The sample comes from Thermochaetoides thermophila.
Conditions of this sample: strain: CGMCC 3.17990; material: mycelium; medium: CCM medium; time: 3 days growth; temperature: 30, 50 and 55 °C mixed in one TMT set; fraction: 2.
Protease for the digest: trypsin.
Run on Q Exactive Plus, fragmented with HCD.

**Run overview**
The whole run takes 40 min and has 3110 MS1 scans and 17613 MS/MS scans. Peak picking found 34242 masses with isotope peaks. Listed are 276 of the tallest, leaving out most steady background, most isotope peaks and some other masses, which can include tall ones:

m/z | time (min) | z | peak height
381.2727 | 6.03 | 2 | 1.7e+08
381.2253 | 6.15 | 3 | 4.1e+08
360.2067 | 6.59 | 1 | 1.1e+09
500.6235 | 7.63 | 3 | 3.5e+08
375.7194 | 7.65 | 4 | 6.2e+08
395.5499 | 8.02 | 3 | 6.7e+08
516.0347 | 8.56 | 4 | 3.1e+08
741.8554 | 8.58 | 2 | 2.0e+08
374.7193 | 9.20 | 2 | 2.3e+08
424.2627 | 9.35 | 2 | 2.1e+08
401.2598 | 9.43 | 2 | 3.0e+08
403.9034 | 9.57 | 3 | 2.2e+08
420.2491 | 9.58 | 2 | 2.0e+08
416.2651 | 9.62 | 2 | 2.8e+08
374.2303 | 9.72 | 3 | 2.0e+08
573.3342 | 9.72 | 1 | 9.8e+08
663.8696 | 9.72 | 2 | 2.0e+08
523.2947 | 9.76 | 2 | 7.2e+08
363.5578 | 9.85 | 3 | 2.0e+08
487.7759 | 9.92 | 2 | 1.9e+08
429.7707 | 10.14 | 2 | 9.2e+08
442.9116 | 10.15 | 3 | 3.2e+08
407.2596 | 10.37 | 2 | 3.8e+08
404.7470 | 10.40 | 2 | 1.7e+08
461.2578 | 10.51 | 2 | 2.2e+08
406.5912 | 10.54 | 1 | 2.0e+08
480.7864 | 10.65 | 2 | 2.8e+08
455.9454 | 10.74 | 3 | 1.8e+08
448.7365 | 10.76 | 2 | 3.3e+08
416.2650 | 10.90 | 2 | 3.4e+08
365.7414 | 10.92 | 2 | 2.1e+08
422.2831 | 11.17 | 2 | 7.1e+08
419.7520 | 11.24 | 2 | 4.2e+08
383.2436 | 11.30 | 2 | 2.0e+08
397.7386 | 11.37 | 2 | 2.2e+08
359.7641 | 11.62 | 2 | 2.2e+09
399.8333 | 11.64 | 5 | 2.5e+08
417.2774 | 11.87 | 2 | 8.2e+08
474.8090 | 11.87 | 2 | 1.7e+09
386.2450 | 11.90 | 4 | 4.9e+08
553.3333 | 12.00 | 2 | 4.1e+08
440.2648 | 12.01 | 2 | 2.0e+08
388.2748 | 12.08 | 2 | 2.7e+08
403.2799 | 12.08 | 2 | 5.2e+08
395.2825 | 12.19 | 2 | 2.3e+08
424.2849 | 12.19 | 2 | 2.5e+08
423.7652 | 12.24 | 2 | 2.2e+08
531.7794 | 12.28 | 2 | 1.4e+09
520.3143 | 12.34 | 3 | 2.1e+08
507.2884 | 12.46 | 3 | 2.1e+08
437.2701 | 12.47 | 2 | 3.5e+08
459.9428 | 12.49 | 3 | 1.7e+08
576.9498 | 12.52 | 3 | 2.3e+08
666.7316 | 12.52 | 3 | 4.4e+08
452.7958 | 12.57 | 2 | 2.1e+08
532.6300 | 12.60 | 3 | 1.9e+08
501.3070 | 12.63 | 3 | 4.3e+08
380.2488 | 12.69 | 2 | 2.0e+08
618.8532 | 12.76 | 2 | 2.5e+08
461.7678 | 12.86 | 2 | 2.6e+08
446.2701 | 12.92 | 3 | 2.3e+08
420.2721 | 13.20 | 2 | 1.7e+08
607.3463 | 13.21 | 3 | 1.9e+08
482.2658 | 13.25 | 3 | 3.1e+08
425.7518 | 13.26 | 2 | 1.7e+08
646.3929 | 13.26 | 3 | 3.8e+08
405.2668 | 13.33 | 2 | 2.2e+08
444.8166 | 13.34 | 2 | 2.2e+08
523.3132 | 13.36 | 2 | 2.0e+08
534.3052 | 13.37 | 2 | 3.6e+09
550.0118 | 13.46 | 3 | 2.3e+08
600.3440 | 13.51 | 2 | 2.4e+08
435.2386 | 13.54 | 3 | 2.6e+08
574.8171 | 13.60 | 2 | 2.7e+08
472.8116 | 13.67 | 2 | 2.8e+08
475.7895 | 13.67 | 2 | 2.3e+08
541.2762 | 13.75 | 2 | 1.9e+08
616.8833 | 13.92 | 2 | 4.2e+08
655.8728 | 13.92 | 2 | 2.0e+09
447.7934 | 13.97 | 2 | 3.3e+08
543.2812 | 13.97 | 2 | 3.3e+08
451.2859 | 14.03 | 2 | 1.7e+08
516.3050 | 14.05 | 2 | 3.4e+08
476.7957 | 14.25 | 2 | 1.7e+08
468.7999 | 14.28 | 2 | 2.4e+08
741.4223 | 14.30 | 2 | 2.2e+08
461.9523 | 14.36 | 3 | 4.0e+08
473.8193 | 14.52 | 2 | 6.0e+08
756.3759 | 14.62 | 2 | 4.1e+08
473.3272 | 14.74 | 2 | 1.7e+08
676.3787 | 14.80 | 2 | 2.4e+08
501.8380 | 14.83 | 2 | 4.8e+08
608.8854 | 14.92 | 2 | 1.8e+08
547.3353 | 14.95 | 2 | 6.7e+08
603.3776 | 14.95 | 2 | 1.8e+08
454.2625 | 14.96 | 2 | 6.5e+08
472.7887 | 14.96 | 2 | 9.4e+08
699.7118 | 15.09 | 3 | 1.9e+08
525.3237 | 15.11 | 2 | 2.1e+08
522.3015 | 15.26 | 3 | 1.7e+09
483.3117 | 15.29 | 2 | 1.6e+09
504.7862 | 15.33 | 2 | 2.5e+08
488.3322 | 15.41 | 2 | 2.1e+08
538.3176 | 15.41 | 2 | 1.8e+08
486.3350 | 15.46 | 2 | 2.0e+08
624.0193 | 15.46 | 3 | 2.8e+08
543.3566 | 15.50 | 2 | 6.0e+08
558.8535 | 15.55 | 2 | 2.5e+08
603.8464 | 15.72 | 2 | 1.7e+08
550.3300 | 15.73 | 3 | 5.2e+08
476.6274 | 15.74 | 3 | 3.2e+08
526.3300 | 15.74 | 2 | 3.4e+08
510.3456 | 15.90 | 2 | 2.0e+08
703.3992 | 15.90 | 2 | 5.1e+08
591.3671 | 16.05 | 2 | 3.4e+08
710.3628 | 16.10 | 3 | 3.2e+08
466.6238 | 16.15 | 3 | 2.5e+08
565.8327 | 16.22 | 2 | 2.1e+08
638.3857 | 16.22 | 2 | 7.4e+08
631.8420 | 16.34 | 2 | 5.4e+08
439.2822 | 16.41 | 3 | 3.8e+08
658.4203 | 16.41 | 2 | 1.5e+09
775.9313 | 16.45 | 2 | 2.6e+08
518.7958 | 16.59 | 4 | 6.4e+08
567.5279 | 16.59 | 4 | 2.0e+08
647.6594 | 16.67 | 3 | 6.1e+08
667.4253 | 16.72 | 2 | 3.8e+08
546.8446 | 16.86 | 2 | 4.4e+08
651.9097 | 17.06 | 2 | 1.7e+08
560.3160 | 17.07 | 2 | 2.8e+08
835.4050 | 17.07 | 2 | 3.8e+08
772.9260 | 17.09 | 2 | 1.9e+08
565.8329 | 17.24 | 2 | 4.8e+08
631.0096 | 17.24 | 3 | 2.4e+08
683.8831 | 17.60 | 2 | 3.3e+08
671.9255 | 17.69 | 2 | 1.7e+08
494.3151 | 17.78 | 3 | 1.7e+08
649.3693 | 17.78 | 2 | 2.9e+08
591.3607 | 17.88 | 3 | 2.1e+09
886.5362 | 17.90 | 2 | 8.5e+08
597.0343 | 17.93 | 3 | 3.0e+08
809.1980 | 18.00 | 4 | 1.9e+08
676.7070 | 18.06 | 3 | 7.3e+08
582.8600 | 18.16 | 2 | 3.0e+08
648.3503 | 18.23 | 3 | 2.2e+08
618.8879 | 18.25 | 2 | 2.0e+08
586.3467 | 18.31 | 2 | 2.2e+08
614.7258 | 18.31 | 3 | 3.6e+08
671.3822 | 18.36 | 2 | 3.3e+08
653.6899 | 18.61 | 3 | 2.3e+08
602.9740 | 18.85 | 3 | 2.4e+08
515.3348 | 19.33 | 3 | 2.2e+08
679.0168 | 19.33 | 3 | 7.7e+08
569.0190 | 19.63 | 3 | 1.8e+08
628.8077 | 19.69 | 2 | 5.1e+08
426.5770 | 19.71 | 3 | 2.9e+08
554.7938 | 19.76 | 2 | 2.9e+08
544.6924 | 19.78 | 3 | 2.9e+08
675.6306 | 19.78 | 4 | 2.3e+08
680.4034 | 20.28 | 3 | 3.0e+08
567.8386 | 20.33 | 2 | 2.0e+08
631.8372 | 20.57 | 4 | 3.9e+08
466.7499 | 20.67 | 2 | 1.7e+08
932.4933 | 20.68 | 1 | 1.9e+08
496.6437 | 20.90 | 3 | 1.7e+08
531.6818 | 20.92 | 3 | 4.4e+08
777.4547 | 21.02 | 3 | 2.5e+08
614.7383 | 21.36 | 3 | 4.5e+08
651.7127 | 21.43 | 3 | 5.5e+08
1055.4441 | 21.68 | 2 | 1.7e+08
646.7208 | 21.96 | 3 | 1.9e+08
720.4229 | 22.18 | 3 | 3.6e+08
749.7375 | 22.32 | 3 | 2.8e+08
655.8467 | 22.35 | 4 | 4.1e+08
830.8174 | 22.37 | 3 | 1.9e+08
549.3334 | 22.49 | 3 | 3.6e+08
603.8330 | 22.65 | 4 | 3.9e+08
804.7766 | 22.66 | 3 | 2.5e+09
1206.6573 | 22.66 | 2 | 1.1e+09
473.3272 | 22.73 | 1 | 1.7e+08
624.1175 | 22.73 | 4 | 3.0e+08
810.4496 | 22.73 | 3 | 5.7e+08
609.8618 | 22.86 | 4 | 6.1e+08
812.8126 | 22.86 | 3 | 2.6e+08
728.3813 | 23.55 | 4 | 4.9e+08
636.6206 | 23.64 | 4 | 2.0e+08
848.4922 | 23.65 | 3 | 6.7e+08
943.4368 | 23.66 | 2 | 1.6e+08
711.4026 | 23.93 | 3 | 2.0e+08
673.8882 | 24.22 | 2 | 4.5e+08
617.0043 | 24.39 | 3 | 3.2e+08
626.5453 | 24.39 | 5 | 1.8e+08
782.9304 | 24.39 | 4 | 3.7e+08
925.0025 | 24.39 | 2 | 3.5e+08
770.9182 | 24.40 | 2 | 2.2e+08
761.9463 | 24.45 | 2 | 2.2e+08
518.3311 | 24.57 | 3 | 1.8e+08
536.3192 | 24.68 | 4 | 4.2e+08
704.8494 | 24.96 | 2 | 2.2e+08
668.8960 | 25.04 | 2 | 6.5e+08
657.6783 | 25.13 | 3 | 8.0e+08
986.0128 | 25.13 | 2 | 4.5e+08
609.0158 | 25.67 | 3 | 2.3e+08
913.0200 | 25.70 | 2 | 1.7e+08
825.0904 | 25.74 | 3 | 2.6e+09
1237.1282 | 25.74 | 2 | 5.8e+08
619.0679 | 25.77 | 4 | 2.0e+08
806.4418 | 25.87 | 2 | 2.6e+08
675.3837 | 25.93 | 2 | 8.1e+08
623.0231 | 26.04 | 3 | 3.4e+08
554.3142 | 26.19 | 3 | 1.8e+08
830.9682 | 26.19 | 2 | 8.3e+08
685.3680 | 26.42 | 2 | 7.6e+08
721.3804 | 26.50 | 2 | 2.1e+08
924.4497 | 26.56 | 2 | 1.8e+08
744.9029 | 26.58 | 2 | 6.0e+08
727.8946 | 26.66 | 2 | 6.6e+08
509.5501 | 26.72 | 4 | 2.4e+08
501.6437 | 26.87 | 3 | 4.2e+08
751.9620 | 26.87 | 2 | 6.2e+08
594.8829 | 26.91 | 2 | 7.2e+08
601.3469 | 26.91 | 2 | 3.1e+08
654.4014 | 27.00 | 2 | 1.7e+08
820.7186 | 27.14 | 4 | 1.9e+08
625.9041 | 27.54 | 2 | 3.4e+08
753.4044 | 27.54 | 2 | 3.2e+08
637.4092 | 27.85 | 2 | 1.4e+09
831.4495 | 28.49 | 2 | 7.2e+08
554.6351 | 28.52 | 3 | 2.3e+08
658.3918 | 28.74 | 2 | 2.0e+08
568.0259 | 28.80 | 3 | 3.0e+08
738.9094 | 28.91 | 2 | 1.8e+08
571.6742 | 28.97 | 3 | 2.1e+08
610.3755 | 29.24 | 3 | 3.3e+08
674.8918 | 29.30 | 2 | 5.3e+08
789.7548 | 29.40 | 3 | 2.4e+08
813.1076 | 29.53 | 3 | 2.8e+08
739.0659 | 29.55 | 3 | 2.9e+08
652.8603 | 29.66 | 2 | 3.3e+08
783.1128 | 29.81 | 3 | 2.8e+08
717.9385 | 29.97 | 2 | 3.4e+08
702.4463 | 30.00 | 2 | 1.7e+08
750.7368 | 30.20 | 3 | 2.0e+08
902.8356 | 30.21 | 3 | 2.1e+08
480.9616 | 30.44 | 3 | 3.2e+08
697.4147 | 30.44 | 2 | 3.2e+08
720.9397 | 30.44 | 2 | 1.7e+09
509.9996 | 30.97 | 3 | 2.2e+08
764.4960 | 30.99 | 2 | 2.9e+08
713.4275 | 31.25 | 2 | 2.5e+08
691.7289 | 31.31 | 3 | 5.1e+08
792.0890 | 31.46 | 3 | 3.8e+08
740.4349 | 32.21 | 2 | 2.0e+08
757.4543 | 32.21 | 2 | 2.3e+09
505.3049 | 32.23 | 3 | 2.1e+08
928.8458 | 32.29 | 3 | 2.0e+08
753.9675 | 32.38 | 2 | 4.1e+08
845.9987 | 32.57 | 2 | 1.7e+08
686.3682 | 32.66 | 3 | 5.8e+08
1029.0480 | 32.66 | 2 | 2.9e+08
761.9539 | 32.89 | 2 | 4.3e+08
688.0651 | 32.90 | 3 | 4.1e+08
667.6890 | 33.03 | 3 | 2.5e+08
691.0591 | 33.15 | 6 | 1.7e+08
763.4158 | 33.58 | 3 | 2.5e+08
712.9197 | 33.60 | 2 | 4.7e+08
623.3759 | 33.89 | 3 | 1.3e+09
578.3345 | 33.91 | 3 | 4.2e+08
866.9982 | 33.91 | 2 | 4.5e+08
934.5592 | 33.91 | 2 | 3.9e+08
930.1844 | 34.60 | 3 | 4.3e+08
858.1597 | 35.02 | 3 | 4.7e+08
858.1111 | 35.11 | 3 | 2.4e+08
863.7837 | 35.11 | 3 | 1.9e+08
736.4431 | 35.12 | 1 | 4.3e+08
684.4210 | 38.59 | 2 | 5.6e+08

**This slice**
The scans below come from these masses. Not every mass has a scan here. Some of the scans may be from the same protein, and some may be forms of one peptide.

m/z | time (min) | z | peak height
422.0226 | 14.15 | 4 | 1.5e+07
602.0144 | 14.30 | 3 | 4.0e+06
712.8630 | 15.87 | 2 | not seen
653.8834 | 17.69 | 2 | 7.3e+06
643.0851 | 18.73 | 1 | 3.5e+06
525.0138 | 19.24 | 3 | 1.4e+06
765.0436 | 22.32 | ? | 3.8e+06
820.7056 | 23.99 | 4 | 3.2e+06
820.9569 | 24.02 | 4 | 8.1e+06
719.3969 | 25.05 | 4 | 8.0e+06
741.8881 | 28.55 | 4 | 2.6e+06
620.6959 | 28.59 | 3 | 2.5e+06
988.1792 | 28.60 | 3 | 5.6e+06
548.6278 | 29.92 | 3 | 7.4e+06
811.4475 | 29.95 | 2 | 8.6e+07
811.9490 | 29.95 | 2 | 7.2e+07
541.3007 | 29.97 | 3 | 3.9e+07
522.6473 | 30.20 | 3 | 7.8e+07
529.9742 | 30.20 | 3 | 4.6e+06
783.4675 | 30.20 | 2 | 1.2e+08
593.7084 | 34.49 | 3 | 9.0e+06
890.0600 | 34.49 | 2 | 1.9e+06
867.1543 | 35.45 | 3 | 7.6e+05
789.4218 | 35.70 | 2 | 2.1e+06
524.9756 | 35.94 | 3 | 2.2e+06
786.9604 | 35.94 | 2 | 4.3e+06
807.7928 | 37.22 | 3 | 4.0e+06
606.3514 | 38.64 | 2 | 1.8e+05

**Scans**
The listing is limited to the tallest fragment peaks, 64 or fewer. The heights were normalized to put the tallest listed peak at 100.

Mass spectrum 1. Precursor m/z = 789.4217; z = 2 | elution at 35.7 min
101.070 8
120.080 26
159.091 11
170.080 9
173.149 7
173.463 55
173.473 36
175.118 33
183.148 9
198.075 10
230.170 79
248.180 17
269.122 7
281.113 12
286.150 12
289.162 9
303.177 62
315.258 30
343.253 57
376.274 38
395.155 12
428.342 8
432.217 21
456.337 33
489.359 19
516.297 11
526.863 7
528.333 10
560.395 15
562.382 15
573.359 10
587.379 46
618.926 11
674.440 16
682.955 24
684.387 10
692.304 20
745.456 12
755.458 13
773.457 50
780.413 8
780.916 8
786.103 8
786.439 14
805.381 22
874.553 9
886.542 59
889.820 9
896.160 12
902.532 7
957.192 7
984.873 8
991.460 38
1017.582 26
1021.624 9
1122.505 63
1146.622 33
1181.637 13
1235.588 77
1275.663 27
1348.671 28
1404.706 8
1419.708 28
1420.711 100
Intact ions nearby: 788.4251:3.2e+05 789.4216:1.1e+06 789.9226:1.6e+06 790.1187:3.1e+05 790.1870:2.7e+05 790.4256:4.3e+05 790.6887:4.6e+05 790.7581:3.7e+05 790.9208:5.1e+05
What it could be:
1. (tmt)-LLMWLMEEQR (very strong)
Peak assignments:
175.118	y1
303.177	y2
432.217	y3
692.304	y5
805.381	y6
991.460	y7
1122.505	y8
1235.588	y9
343.253	b1
456.337	b2
587.379	b3
773.457	b4
886.542	b5
1017.582	b6
1146.622	b7
1275.663	b8
286.150	y2-NH3
315.258	a1
428.342	a2
745.456	a4
780.413	parent-H2O^2
101.070	imm(Q)
159.091	imm(W)
230.170	cleaved tag
780.916	parent-H2O^2 M+1

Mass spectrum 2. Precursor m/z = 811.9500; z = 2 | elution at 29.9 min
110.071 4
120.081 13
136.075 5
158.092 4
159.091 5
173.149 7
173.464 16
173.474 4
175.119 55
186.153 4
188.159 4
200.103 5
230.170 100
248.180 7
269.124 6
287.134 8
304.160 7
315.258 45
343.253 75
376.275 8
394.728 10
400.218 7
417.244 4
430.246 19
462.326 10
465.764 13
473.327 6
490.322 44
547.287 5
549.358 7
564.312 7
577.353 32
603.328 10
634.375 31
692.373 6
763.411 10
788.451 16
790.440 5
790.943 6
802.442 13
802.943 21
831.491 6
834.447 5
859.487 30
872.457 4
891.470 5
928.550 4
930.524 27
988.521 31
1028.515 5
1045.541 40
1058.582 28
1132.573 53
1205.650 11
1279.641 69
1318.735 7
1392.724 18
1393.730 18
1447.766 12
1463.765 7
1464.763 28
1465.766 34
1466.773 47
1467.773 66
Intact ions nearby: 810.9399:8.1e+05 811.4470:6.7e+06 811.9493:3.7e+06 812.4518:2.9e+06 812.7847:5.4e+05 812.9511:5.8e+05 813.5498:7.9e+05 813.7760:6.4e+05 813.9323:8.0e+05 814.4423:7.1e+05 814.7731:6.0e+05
What it could be:
1. (tmt)-LFSGPGAAQFLER isolated at M+1 (very strong)
Peak assignments:
175.119	y1
304.160	y2
417.244	y3
564.312	y4
692.373	y5
763.411	y6
834.447	y7
891.470	y8
988.521	y9
1045.541	y10
1132.573	y11
1279.641	y12
343.253	b1
490.322	b2
577.353	b3
634.375	b4
788.451	b6
859.487	b7
930.524	b8
1058.582	b9
1205.650	b10
1318.735	b11
1447.766	b12
158.092	y1-NH3
287.134	y2-NH3
400.218	y3-NH3
547.287	y4-NH3
1028.515	y10-NH3
315.258	a1
462.326	a2
549.358	a3
831.491	a7
802.442	parent-H2O^2
200.103	internal AQ
120.081	imm(F)
230.170	cleaved tag
802.943	parent-H2O^2 M+1

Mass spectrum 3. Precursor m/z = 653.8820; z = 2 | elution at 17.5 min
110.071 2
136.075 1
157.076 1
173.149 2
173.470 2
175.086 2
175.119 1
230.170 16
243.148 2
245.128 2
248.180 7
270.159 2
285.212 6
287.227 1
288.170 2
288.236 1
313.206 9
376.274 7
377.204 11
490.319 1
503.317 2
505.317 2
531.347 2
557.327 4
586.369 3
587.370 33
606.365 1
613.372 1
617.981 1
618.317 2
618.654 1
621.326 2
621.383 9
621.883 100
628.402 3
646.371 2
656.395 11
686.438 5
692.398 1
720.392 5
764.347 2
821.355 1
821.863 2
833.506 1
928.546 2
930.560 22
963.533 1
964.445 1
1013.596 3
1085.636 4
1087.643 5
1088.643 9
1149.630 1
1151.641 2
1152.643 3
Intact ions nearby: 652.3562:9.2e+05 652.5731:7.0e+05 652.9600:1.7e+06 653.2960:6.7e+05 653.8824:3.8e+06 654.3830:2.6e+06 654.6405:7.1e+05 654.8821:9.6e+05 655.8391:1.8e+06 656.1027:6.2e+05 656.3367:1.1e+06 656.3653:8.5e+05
What it could be:
1. (tmt)-M(ox)PFVPNK(tmt) (very strong)
Peak assignments:
376.274	y1
490.319	y2
587.370	y3
686.438	y4
833.506	y5
930.560	y6
377.204	b1
621.326	b3
720.392	b4
557.327	b3-CH4SO
656.395	b4-CH4SO
692.398	a4
621.883	parent-CH4SO^2
230.170	cleaved tag

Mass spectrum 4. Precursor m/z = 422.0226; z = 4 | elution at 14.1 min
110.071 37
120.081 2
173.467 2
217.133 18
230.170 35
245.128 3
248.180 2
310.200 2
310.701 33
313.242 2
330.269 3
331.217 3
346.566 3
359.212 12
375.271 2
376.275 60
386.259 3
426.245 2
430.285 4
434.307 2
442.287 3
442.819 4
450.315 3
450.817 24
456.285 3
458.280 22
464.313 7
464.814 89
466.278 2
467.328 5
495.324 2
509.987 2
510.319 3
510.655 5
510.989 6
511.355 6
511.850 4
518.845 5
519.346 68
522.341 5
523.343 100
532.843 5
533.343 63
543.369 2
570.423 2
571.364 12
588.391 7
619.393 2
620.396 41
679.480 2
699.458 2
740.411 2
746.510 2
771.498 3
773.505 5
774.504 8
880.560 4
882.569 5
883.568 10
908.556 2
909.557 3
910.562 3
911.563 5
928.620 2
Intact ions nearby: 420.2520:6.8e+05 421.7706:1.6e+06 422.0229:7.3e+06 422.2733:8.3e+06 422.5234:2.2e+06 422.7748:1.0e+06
What it could be:
1. (tmt)-EVIK(tmt)HPFK(tmt) (very strong)
Peak assignments:
376.275	y1
523.343	y2
620.396	y3
310.701	y3^2
359.212	b1
458.280	b2
571.364	b3
928.620	b4
464.814	b4^2
533.343	b5^2
331.217	a1
430.285	a2
543.369	a3
217.133	internal PF-CO
245.128	internal PF
467.328	internal K(tmt)H-CO
495.324	internal K(tmt)H
110.071	imm(H)
120.081	imm(F)
230.170	cleaved tag

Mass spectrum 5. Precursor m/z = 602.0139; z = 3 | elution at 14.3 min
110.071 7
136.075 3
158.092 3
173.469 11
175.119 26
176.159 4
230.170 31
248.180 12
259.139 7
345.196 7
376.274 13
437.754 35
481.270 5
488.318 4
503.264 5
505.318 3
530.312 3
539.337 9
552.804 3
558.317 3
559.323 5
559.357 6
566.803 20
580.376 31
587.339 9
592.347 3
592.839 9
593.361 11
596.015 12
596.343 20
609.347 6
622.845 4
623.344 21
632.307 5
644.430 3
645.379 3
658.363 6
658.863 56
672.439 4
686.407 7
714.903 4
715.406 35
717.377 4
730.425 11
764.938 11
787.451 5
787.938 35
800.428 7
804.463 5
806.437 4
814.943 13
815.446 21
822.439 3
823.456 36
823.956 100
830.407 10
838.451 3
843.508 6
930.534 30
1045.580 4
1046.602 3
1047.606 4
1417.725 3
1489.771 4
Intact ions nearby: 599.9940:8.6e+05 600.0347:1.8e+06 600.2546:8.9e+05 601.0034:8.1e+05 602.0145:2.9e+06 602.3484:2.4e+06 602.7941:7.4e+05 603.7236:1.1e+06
What it could be:
1. (tmt)-DK(tmt)D(cam)SGNLAIVTR (moderate)
Peak assignments:
175.119	y1
488.318	y4
559.357	y5
672.439	y6
843.508	y8
930.534	y9
730.425	y11^2
345.196	b1
437.754	b3^2
481.270	b4^2
566.803	b6^2
623.344	b7^2
658.863	b8^2
715.406	b9^2
764.938	b10^2
158.092	y1-NH3
259.139	y2-NH3
596.015	parent-H2O^3
596.343	parent-NH3^3
230.170	cleaved tag

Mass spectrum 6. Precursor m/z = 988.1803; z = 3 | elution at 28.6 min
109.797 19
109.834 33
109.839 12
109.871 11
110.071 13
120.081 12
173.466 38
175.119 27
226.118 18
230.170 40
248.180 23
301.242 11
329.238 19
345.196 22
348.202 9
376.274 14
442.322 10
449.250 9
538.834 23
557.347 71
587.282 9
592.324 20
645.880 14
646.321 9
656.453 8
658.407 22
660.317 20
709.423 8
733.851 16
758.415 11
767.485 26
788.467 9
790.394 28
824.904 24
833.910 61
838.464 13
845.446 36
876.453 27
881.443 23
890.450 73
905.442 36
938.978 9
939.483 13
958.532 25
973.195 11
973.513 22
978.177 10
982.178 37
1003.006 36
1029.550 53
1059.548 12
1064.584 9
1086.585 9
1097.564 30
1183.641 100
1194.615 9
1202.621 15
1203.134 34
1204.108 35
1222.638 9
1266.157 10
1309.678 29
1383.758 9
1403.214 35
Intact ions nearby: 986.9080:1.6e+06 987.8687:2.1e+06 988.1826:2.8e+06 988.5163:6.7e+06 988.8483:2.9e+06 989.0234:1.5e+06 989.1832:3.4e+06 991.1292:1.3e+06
What it could be:
1. (tmt)-DSSGTIDREEFLSLPQISSNPLATR (very strong)
Peak assignments:
175.119	y1
758.415	y7
845.446	y8
958.532	y9
1086.585	y10
1183.641	y11
592.324	y11^2
1383.758	y13
1029.550	y18^2
1222.638	y22^2
1266.157	y23^2
1309.678	y24^2
345.196	b1
905.442	b7
660.317	b10^2
733.851	b11^2
790.394	b12^2
833.910	b13^2
890.450	b14^2
938.978	b15^2
1003.006	b16^2
1059.548	b17^2
587.282	b9-NH3^2
824.904	b13-H2O^2
881.443	b14-H2O^2
982.178	parent-H2O^3
226.118	internal PQ
120.081	imm(F)
230.170	cleaved tag
939.483	b15^2 M+1

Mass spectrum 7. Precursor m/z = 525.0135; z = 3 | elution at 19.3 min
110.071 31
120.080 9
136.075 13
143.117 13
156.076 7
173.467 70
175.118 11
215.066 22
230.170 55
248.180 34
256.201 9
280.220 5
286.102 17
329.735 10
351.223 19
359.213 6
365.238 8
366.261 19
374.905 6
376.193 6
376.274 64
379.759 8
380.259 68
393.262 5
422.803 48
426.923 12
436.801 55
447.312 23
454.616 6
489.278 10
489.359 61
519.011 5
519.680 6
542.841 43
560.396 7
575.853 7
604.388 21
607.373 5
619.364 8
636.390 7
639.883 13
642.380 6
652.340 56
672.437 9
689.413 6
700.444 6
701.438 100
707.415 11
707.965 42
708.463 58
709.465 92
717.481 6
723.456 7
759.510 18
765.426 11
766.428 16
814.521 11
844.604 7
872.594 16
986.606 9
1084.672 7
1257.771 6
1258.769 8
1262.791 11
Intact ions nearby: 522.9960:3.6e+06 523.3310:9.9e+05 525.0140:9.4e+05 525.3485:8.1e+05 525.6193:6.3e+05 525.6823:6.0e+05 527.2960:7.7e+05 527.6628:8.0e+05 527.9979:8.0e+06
What it could be:
1. (tmt)-K(tmt)ATLPDLK(tmt) (very strong)
Peak assignments:
376.274	y1
489.359	y2
604.388	y3
701.438	y4
351.223	y4^2
814.521	y5
986.606	y7
329.735	b2^2
759.510	b3
380.259	b3^2
872.594	b4
436.801	b4^2
1084.672	b6
542.841	b6^2
844.604	a4
519.011	parent-H2O^3
230.170	cleaved tag

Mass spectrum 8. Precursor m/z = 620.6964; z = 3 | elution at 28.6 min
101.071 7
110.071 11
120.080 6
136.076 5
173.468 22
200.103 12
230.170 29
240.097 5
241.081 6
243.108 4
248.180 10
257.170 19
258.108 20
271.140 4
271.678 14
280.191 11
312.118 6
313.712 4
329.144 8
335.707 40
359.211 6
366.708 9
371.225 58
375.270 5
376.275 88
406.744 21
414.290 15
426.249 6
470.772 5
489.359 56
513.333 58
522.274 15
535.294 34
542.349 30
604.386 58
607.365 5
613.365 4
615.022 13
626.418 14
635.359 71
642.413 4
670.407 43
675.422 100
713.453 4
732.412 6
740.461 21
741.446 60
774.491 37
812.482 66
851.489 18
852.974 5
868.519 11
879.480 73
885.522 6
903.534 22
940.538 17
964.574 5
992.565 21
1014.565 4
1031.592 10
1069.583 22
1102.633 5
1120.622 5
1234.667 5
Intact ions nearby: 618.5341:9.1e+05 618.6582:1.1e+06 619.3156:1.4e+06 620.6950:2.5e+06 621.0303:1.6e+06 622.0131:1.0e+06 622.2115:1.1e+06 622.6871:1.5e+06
What it could be:
1. (tmt)-EYLPFIQNLHK(tmt) (very strong)
Peak assignments:
376.275	y1
513.333	y2
257.170	y2^2
626.418	y3
313.712	y3^2
740.461	y4
868.519	y5
613.365	y8^2
359.211	b1
522.274	b2
635.359	b3
732.412	b4
879.480	b5
992.565	b6
1120.622	b7
1234.667	b8
851.489	y5-NH3
426.249	y5-NH3^2
964.574	y6-NH3
607.365	a3
615.022	parent-NH3^3
101.071	imm(Q)
110.071	imm(H)
120.080	imm(F)
136.076	imm(Y)
230.170	cleaved tag

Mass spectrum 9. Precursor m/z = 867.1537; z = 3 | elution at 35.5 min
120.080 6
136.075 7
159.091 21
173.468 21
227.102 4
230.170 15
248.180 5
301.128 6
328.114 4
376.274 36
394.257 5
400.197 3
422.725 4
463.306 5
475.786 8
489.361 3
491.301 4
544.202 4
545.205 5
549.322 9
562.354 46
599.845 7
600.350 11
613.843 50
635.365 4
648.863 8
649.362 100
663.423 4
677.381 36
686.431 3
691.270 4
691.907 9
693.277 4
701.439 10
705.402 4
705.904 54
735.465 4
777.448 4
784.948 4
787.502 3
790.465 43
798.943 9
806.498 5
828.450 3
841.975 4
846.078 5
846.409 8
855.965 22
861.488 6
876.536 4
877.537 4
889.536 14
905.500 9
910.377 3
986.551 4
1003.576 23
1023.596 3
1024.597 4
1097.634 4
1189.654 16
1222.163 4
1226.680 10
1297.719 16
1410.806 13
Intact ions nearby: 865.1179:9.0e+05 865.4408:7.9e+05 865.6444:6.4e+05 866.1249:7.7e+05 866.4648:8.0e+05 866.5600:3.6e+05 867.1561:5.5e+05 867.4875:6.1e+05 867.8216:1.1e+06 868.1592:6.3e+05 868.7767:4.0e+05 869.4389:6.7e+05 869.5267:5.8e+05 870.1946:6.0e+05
What it could be:
1. (tmt)-K(tmt)AEYFEAIWNVIN(deam)WK(tmt) (very strong)
Peak assignments:
376.274	y1
562.354	y2
677.381	y3
790.465	y4
889.536	y5
1003.576	y6
1189.654	y7
787.502	b3
394.257	b3^2
475.786	b4^2
1097.634	b5
549.322	b5^2
1226.680	b6
613.843	b6^2
1297.719	b7
649.362	b7^2
1410.806	b8
705.904	b8^2
798.943	b9^2
855.965	b10^2
905.500	b11^2
986.551	y6-NH3
301.128	internal WN
400.197	internal WNV
120.080	imm(F)
136.075	imm(Y)
159.091	imm(W)
230.170	cleaved tag

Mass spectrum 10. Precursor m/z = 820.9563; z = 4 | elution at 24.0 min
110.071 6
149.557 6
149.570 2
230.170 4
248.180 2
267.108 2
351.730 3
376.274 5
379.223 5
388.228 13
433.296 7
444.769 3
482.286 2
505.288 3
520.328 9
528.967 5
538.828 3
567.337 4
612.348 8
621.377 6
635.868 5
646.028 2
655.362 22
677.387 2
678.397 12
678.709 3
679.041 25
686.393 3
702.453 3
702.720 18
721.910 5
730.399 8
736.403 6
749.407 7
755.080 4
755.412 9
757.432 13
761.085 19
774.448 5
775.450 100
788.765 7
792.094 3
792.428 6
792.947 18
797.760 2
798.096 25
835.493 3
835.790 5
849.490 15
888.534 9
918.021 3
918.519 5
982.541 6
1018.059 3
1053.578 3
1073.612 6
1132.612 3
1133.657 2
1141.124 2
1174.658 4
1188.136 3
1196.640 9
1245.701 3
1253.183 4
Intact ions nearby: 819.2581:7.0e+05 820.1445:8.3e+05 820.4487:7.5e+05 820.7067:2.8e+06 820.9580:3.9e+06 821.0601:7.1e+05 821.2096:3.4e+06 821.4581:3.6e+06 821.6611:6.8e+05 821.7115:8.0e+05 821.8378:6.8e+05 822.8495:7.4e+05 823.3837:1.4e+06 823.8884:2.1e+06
What it could be:
1. (tmt)-K(tmt)DGGFIGHTAAAIHEAATGQLPGTSGK(tmt) isolated at M+1 (very strong)
Peak assignments:
376.274	y1
433.296	y2
520.328	y3
621.377	y4
678.397	y5
775.450	y6
388.228	y6^2
888.534	y7
444.769	y7^2
1073.612	y9
1174.658	y10
1245.701	y11
702.453	b2
351.730	b2^2
482.286	b5^2
538.828	b6^2
567.337	b7^2
635.868	b8^2
686.393	b9^2
721.910	b10^2
757.432	b11^2
505.288	b11^3
792.947	b12^2
528.967	b12^3
849.490	b13^2
918.021	b14^2
612.348	b14^3
982.541	b15^2
655.362	b15^3
1018.059	b16^2
679.041	b16^3
1053.578	b17^2
702.720	b17^3
736.403	b18^3
1132.612	b19^2
755.412	b19^3
1196.640	b20^2
798.096	b20^3
1253.183	b21^2
835.790	b21^3
379.223	y6-H2O^2
677.387	b9-H2O^2
1188.136	b20-NH3^2
267.108	internal HE
110.071	imm(H)
230.170	cleaved tag
918.519	b14^2 M+1

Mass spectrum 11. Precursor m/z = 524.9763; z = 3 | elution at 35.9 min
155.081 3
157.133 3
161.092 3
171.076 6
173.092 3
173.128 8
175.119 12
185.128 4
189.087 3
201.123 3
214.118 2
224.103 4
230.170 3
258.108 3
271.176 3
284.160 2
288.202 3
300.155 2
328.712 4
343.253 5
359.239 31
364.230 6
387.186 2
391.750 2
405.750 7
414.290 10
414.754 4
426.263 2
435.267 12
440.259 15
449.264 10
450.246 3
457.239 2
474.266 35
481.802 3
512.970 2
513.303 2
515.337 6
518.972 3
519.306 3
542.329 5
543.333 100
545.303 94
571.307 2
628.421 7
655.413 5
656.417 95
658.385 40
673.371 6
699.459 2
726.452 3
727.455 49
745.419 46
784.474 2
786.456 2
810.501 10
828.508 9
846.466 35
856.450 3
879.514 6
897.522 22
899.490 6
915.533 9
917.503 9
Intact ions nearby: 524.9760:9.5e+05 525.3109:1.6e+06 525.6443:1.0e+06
What it could be:
1. (tmt)-LAEIATSLADALR (very strong)
Peak assignments:
175.119	y1
288.202	y2
359.239	y3
474.266	y4
545.303	y5
658.385	y6
745.419	y7
846.466	y8
917.503	y9
343.253	b1
414.290	b2
543.333	b3
656.417	b4
727.455	b5
828.508	b6
915.533	b7
271.176	y2-NH3
457.239	y4-NH3
899.490	y9-H2O
450.246	y9-H2O^2
571.307	y11-H2O^2
897.522	b7-H2O
515.337	a3
628.421	a4
699.459	a5
518.972	parent-H2O^3
519.306	parent-NH3^3
155.081	internal AT-H2O
157.133	internal IA-CO
161.092	internal TS-CO
171.076	internal TS-H2O
173.092	internal AT
173.128	internal SL-CO
185.128	internal IA
189.087	internal TS
201.123	internal SL
258.108	internal ADA
300.155	internal LAD
387.186	internal SLAD
230.170	cleaved tag

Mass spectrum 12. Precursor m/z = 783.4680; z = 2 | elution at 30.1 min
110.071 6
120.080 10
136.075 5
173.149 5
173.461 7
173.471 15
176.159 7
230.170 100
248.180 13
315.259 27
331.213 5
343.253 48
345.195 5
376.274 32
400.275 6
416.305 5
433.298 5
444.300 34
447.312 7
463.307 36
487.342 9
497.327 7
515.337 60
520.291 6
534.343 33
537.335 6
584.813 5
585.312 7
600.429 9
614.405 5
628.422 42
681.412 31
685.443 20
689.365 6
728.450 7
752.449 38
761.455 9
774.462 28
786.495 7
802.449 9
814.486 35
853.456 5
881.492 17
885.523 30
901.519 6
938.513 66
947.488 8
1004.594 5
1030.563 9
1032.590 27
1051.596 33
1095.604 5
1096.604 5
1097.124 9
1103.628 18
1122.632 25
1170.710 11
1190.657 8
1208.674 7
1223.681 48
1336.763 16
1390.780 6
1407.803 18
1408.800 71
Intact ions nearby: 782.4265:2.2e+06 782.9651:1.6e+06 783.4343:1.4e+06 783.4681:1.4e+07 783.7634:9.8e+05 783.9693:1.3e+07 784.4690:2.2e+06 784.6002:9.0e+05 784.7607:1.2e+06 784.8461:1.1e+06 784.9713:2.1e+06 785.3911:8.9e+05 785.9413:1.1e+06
What it could be:
1. (tmt)-LTALGEAFASK(tmt) (very strong)
Peak assignments:
376.274	y1
463.307	y2
534.343	y3
681.412	y4
752.449	y5
881.492	y6
938.513	y7
1051.596	y8
1122.632	y9
1223.681	y10
343.253	b1
444.300	b2
515.337	b3
628.422	b4
685.443	b5
814.486	b6
885.523	b7
1032.590	b8
1103.628	b9
1190.657	b10
497.327	b3-H2O
315.259	a1
416.305	a2
487.342	a3
600.429	a4
786.495	a6
1004.594	a8
774.462	parent-H2O^2
120.080	imm(F)
230.170	cleaved tag

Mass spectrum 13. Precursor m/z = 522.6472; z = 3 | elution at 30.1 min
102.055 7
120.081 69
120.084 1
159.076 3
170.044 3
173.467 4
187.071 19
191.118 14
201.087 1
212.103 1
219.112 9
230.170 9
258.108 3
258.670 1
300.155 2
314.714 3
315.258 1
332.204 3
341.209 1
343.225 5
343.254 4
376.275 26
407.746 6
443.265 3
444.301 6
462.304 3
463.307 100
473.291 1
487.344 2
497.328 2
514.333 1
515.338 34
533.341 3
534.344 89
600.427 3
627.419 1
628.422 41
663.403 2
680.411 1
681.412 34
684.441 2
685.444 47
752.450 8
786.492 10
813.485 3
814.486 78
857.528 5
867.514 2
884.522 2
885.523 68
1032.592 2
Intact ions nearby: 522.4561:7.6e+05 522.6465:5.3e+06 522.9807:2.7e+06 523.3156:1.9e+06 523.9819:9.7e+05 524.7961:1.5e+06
Same neutral mass as scan 12, at another charge and at about the same time. Shared peaks include that scan's b6, b7, b8, y1, y2, y3, y4 and y5.
What it could be:
1. (tmt)-LTALGEAFASK(tmt) (very strong)
Peak assignments:
376.275	y1
463.307	y2
534.344	y3
681.412	y4
341.209	y4^2
752.450	y5
343.254	b1
444.301	b2
515.338	b3
628.422	b4
685.444	b5
814.486	b6
885.523	b7
1032.592	b8
258.670	y3-H2O^2
663.403	y4-H2O
332.204	y4-H2O^2
497.328	b3-H2O
867.514	b7-H2O
315.258	a1
487.344	a3
600.427	a4
786.492	a6
857.528	a7
159.076	internal AS
187.071	internal GE
191.118	internal AF-CO
201.087	internal EA
219.112	internal AF
258.108	internal GEA
300.155	internal LGE
102.055	imm(E)
120.081	imm(F)
230.170	cleaved tag

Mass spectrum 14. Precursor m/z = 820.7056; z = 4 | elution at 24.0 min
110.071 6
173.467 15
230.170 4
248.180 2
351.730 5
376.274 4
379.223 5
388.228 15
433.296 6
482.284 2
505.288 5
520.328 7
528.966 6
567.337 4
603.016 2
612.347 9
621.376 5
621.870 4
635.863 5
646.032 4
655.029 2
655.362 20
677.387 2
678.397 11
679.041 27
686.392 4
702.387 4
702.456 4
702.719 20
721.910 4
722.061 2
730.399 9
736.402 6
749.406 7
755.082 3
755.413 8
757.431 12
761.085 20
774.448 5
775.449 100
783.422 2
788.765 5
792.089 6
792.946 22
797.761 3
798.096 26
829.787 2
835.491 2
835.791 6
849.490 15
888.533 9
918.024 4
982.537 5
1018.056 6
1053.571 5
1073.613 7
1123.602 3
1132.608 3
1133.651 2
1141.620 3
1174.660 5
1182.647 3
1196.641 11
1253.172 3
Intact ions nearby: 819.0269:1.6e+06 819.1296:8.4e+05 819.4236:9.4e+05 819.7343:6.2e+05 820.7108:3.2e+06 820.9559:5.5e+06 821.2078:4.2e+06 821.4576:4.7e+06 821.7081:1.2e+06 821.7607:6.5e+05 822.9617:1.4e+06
What it could be:
1. (tmt)-K(tmt)DGGFIGHTAAAIHEAATGQLPGTSGK(tmt) (very strong)
Peak assignments:
376.274	y1
433.296	y2
520.328	y3
621.376	y4
678.397	y5
775.449	y6
388.228	y6^2
888.533	y7
1073.613	y9
1174.660	y10
702.456	b2
351.730	b2^2
482.284	b5^2
567.337	b7^2
635.863	b8^2
686.392	b9^2
721.910	b10^2
757.431	b11^2
505.288	b11^3
792.946	b12^2
528.966	b12^3
849.490	b13^2
918.024	b14^2
612.347	b14^3
982.537	b15^2
655.362	b15^3
1018.056	b16^2
679.041	b16^3
1053.571	b17^2
702.719	b17^3
736.402	b18^3
1132.608	b19^2
755.413	b19^3
1196.641	b20^2
798.096	b20^3
1253.172	b21^2
835.791	b21^3
379.223	y6-H2O^2
677.387	b9-H2O^2
1123.602	b19-H2O^2
110.071	imm(H)
230.170	cleaved tag

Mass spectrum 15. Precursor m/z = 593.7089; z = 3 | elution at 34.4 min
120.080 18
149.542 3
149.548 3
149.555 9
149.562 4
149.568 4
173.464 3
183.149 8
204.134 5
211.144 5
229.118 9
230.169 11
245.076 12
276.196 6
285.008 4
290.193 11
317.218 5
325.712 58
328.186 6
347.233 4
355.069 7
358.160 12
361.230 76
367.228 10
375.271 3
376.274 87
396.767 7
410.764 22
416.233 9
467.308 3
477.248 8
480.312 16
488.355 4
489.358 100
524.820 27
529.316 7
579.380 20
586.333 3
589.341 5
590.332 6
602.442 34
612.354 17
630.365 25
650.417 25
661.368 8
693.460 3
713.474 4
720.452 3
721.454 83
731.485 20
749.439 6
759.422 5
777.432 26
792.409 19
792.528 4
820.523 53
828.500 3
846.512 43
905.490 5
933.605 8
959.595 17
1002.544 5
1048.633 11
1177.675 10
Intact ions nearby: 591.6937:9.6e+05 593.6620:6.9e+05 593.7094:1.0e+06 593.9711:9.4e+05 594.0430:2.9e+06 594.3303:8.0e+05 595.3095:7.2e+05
What it could be:
1. (tmt)-HLVAAVLDELLK(tmt) (very strong)
Peak assignments:
376.274	y1
489.358	y2
602.442	y3
731.485	y4
846.512	y5
959.595	y6
367.228	b1
480.312	b2
579.380	b3
290.193	b3^2
650.417	b4
325.712	b4^2
721.454	b5
361.230	b5^2
820.523	b6
410.764	b6^2
933.605	b7
467.308	b7^2
1048.633	b8
524.820	b8^2
1177.675	b9
589.341	b9^2
713.474	y4-H2O
828.500	y5-H2O
693.460	a5
792.528	a6
229.118	internal LD
245.076	internal DE
328.186	internal VLD
358.160	internal LDE
230.169	cleaved tag

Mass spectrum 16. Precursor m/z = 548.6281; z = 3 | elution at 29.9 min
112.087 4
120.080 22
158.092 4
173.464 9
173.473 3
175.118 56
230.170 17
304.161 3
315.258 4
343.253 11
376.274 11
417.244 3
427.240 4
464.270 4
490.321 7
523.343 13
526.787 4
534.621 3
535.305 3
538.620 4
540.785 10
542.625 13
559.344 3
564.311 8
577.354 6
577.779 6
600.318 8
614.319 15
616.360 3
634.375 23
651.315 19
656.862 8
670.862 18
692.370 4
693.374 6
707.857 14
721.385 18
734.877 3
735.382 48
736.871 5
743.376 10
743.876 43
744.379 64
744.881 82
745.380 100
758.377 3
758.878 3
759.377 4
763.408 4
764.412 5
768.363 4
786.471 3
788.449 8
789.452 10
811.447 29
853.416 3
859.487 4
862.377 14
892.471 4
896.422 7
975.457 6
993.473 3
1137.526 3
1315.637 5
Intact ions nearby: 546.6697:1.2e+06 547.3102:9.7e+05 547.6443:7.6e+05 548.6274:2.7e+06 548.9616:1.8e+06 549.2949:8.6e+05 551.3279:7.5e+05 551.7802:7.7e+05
What it could be: no confident match

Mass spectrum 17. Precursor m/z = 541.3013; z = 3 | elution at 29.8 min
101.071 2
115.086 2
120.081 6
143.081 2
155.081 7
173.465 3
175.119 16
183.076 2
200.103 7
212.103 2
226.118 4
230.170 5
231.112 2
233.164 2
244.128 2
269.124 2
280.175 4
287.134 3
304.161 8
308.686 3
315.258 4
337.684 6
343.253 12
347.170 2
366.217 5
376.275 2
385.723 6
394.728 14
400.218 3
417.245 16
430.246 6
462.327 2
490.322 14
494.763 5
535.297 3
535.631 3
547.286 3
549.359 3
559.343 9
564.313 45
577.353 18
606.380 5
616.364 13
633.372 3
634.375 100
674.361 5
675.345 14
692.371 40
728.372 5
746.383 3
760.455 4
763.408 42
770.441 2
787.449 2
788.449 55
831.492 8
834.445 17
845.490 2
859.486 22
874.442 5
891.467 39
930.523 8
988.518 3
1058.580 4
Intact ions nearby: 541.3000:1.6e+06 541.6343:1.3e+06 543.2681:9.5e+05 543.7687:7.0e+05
What it could be:
1. (tmt)-LFSGPGAAQFLER (very strong)
Peak assignments:
175.119	y1
304.161	y2
417.245	y3
564.313	y4
692.371	y5
763.408	y6
834.445	y7
891.467	y8
988.518	y9
494.763	y9^2
343.253	b1
490.322	b2
577.353	b3
634.375	b4
788.449	b6
859.486	b7
930.523	b8
1058.580	b9
287.134	y2-NH3
400.218	y3-NH3
547.286	y4-NH3
674.361	y5-H2O
675.345	y5-NH3
337.684	y5-H2O^2
746.383	y6-NH3
874.442	y8-NH3
559.343	b3-H2O
616.364	b4-H2O
770.441	b6-H2O
315.258	a1
462.327	a2
549.359	a3
606.380	a4
760.455	a6
831.492	a7
535.297	parent-H2O^3
115.086	internal AA-CO
143.081	internal AA
155.081	internal GP
200.103	internal AQ
212.103	internal GPG
226.118	internal PGA
347.170	internal AQF
101.071	imm(Q)
120.081	imm(F)
230.170	cleaved tag
535.631	parent-H2O^3 M+1

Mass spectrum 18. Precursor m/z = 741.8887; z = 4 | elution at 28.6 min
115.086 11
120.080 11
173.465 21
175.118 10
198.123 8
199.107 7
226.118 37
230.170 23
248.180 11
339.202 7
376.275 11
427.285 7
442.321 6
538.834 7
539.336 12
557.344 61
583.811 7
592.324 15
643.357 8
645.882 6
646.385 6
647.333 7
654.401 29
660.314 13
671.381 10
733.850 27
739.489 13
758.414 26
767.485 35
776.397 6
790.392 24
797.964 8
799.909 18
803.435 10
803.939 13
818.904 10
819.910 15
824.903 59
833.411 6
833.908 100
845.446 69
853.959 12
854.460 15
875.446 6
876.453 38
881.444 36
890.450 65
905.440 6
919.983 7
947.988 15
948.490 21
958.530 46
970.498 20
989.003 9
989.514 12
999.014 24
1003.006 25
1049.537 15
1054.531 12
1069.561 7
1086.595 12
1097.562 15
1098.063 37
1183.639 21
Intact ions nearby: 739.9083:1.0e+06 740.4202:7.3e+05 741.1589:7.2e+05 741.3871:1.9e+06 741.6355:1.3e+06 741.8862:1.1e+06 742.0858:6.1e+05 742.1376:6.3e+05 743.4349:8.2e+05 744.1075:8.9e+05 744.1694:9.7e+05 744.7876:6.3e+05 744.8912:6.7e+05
What it could be:
1. (tmt)-DSSGTIDREEFLSLPQISSNPLATR isolated at M+2 (very strong)
Peak assignments:
175.118	y1
557.344	y5
671.381	y6
758.414	y7
845.446	y8
958.530	y9
1086.595	y10
1183.639	y11
592.324	y11^2
905.440	b7
660.314	b10^2
733.850	b11^2
790.392	b12^2
833.908	b13^2
890.450	b14^2
1003.006	b16^2
1069.561	y10-NH3
583.811	y11-NH3^2
824.903	b13-H2O^2
881.444	b14-H2O^2
198.123	internal PQ-CO
226.118	internal PQ
339.202	internal LPQ
120.080	imm(F)
230.170	cleaved tag

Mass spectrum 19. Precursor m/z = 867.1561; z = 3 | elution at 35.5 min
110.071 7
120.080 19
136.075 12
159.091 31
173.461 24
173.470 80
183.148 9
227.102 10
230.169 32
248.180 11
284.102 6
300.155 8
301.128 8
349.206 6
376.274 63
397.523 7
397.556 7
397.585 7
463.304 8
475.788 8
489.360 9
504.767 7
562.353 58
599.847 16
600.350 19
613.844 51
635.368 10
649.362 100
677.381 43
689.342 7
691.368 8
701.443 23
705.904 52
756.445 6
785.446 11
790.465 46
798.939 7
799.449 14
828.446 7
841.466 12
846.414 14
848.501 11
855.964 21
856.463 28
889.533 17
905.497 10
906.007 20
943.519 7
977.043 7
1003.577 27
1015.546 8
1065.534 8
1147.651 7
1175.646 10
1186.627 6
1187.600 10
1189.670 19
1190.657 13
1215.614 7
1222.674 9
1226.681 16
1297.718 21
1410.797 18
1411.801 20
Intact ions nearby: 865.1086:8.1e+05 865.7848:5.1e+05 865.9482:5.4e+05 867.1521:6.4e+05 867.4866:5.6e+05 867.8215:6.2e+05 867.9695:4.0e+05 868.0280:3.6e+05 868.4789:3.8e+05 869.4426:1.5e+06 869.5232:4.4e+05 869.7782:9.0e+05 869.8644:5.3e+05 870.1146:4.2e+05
The same precursor as scan 9 and at about the same time. The peaks in common include scan 9's b10^2, b11^2, y1, y2, y3, y4, y5 and y6.
What it could be:
1. (tmt)-K(tmt)AEYFEAIWNVIN(deam)WK(tmt) (very strong)
Peak assignments:
376.274	y1
562.353	y2
677.381	y3
790.465	y4
889.533	y5
1003.577	y6
475.788	b4^2
1226.681	b6
613.844	b6^2
1297.718	b7
649.362	b7^2
1410.797	b8
705.904	b8^2
798.939	b9^2
855.964	b10^2
905.497	b11^2
301.128	internal WN
120.080	imm(F)
136.075	imm(Y)
159.091	imm(W)
230.169	cleaved tag
856.463	b10^2 M+1
1411.801	b8 M+1

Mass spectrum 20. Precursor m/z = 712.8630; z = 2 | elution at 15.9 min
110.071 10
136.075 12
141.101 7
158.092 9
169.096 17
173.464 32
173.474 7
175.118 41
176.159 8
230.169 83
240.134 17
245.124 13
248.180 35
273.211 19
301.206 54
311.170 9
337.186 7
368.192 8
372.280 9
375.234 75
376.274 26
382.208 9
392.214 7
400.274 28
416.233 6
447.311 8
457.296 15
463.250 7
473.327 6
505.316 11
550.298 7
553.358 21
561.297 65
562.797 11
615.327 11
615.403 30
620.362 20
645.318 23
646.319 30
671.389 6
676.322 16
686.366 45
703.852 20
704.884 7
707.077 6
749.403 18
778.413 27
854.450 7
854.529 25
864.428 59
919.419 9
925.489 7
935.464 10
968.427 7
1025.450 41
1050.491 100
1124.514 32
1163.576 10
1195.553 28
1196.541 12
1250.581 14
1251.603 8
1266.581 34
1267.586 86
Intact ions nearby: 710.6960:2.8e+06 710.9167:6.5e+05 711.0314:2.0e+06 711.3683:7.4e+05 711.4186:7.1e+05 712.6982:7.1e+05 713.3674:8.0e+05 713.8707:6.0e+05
What it could be:
1. (tmt)-AVGYEDADLSR (very strong)
Peak assignments:
175.118	y1
375.234	y3
561.297	y5
676.322	y6
968.427	y8
1025.450	y9
1124.514	y10
301.206	b1
400.274	b2
457.296	b3
620.362	b4
749.403	b5
864.428	b6
935.464	b7
1050.491	b8
1163.576	b9
158.092	y1-NH3
245.124	y2-NH3
273.211	a1
372.280	a2
703.852	parent-H2O^2
136.075	imm(Y)
230.169	cleaved tag

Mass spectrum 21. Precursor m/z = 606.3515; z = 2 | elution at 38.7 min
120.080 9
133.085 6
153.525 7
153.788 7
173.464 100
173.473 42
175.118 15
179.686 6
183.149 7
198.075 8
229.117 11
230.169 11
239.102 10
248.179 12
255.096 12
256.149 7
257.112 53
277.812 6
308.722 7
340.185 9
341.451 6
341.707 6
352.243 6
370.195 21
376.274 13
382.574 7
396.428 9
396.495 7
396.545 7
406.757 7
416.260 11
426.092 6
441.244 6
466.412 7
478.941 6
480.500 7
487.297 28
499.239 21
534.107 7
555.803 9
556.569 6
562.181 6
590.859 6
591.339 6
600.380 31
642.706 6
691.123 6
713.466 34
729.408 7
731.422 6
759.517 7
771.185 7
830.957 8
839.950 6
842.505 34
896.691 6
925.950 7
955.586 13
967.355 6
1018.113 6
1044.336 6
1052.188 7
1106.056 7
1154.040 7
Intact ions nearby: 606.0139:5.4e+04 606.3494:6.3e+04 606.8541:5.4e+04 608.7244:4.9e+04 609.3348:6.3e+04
What it could be: unidentified

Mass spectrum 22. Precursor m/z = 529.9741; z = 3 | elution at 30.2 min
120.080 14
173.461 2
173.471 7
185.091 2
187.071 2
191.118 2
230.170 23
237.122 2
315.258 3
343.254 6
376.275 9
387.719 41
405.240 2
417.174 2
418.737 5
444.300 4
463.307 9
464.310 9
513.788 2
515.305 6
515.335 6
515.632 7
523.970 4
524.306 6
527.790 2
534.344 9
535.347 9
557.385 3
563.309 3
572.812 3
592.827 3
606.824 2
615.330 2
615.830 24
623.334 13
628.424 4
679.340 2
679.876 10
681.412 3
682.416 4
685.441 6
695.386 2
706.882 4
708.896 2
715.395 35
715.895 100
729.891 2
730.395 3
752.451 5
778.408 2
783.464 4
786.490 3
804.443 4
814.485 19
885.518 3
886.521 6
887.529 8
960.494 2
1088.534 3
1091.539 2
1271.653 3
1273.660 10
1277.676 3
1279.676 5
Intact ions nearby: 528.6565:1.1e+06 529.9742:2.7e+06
Relative to scan 12, the neutral mass is about 21.98 Da heavier. Recurring here: that scan's b3, b4, b5, y1, y2, y3, y4 and y5. Shifted by that mass: that scan's y7 to 960.494.
What it could be:
1. (tmt)-LTALGEAFASK(tmt) with a sodium ion in place of a proton (+21.982 Da); the site is not settled (strong)
Peak assignments:
376.275	y1
463.307	y2
534.344	y3
681.412	y4
752.451	y5
960.494	y7
572.812	y9^2
623.334	y10^2
343.254	b1
444.300	b2
515.335	b3
628.424	b4
685.441	b5
315.258	a1
523.970	parent-H2O^3
120.080	imm(F)
230.170	cleaved tag
524.306	parent-H2O^3 M+1

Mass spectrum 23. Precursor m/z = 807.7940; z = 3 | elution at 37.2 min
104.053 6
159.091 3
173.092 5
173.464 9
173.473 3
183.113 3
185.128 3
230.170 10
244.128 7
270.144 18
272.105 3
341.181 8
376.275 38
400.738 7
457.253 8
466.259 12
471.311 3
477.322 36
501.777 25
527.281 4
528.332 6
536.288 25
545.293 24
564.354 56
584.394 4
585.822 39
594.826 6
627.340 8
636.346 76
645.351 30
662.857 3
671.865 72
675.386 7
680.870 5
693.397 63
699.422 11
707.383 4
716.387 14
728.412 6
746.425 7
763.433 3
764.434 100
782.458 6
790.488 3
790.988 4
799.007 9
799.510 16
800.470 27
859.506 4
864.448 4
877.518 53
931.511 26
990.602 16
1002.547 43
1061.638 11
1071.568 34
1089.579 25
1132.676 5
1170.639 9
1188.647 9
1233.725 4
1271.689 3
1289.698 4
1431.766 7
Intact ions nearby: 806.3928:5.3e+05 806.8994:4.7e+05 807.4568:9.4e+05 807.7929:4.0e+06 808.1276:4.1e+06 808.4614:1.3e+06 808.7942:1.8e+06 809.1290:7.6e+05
What it could be:
1. (tmt)-LQLDTMASVTAALIAESTK(tmt) (very strong)
Peak assignments:
376.275	y1
477.322	y2
564.354	y3
693.397	y4
764.434	y5
877.518	y6
990.602	y7
1061.638	y8
1132.676	y9
1233.725	y10
471.311	b2
584.394	b3
699.422	b4
800.470	b5
931.511	b6
1002.547	b7
1089.579	b8
1188.647	b9
1289.698	b10
1431.766	b12
675.386	y4-H2O
746.425	y5-H2O
859.506	y6-H2O
782.458	b5-H2O
1071.568	b8-H2O
1170.639	b9-H2O
1271.689	b10-H2O
173.092	internal TA
185.128	internal AL
244.128	internal TAA
104.053	imm(M)
230.170	cleaved tag

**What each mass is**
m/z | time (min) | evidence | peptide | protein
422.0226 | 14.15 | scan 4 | (tmt)-EVIK(tmt)HPFK(tmt) | Integral membrane protein (G0SFL8)
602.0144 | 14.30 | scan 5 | (tmt)-DK(tmt)D(cam)SGNLAIVTR (uncertain) | Superoxide dismutase (G0S339), if the peptide is right
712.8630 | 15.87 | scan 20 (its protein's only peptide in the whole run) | (tmt)-AVGYEDADLSR | Coenzyme Q-binding protein COQ10 START domain-containing protein (G0SGL1) (rests on one peptide)
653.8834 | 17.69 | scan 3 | (tmt)-M(ox)PFVPNK(tmt) | Aminomethyltransferase (G0S0G0)
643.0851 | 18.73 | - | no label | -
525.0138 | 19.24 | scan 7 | (tmt)-K(tmt)ATLPDLK(tmt) | Superoxide dismutase (G0S339)
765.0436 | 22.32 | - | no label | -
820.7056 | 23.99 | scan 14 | (tmt)-K(tmt)DGGFIGHTAAAIHEAATGQLPGTSGK(tmt) | Integral membrane protein (G0SFL8)
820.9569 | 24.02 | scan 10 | (tmt)-K(tmt)DGGFIGHTAAAIHEAATGQLPGTSGK(tmt) isolated at M+1 | Integral membrane protein (G0SFL8)
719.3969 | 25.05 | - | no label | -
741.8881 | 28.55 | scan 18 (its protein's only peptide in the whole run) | (tmt)-DSSGTIDREEFLSLPQISSNPLATR isolated at M+2 | Calcineurin subunit B (G0SGV6) (rests on one peptide)
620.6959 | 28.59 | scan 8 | (tmt)-EYLPFIQNLHK(tmt) | Elongator complex protein 1 (G0S1I1)
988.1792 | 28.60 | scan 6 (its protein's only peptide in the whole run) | (tmt)-DSSGTIDREEFLSLPQISSNPLATR | Calcineurin subunit B (G0SGV6) (rests on one peptide)
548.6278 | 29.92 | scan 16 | no label | -
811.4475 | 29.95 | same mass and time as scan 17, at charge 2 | (tmt)-LFSGPGAAQFLER | Aminomethyltransferase (G0S0G0)
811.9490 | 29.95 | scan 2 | (tmt)-LFSGPGAAQFLER isolated at M+1 | Aminomethyltransferase (G0S0G0)
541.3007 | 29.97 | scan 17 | (tmt)-LFSGPGAAQFLER | Aminomethyltransferase (G0S0G0)
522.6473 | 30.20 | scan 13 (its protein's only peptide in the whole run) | (tmt)-LTALGEAFASK(tmt) | Ysc84 actin-binding domain-containing protein (G0S3A4) (rests on one peptide)
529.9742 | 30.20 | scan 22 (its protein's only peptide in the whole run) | (tmt)-LTALGEAFASK(tmt) + a sodium ion in place of a proton (+21.982 Da) (site open) | Ysc84 actin-binding domain-containing protein (G0S3A4) (rests on one peptide)
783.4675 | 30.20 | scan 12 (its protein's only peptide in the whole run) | (tmt)-LTALGEAFASK(tmt) | Ysc84 actin-binding domain-containing protein (G0S3A4) (rests on one peptide)
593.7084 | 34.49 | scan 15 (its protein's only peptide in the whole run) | (tmt)-HLVAAVLDELLK(tmt) | S-methyl-5'-thioadenosine phosphorylase (G0S904) (rests on one peptide)
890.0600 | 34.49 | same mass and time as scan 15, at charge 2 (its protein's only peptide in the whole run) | (tmt)-HLVAAVLDELLK(tmt) | S-methyl-5'-thioadenosine phosphorylase (G0S904) (rests on one peptide)
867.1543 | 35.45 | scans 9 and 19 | (tmt)-K(tmt)AEYFEAIWNVIN(deam)WK(tmt) | Superoxide dismutase (G0S339)
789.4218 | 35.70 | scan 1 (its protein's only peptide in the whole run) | (tmt)-LLMWLMEEQR | Uncharacterized protein (G0S5Z4) (rests on one peptide)
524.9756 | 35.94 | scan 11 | (tmt)-LAEIATSLADALR | Elongator complex protein 1 (G0S1I1)
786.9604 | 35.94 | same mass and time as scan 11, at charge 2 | (tmt)-LAEIATSLADALR | Elongator complex protein 1 (G0S1I1)
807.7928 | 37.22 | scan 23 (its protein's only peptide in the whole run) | (tmt)-LQLDTMASVTAALIAESTK(tmt) | Putative oxysterol-binding protein (G0S1U9) (rests on one peptide)
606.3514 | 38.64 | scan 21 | no label | -

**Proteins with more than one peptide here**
- Scans 2, 3 and 17: 2 peptides of Aminomethyltransferase (CTHT_0009890, G0S0G0, Chaetomium thermophilum). These scans cover residues 138-150 and 468-474 of its 481 residues.
- Scans 4, 10 and 14: 2 peptides of Integral membrane protein (CTHT_0071310, G0SFL8, Chaetomium thermophilum). These scans cover residues 34-41 and 78-104 of its 359 residues.
- Scans 7, 9 and 19: 2 peptides of Superoxide dismutase (CTHT_0019550, G0S339, Chaetomium thermophilum). These scans cover residues 31-38 and 204-218 of its 227 residues. Scan 5 may belong here too.
- Scans 8 and 11: 2 peptides of Elongator complex protein 1 (CTHT_0013680, G0S1I1, Chaetomium thermophilum). These scans cover residues 896-906 and 1027-1039 of its 1329 residues.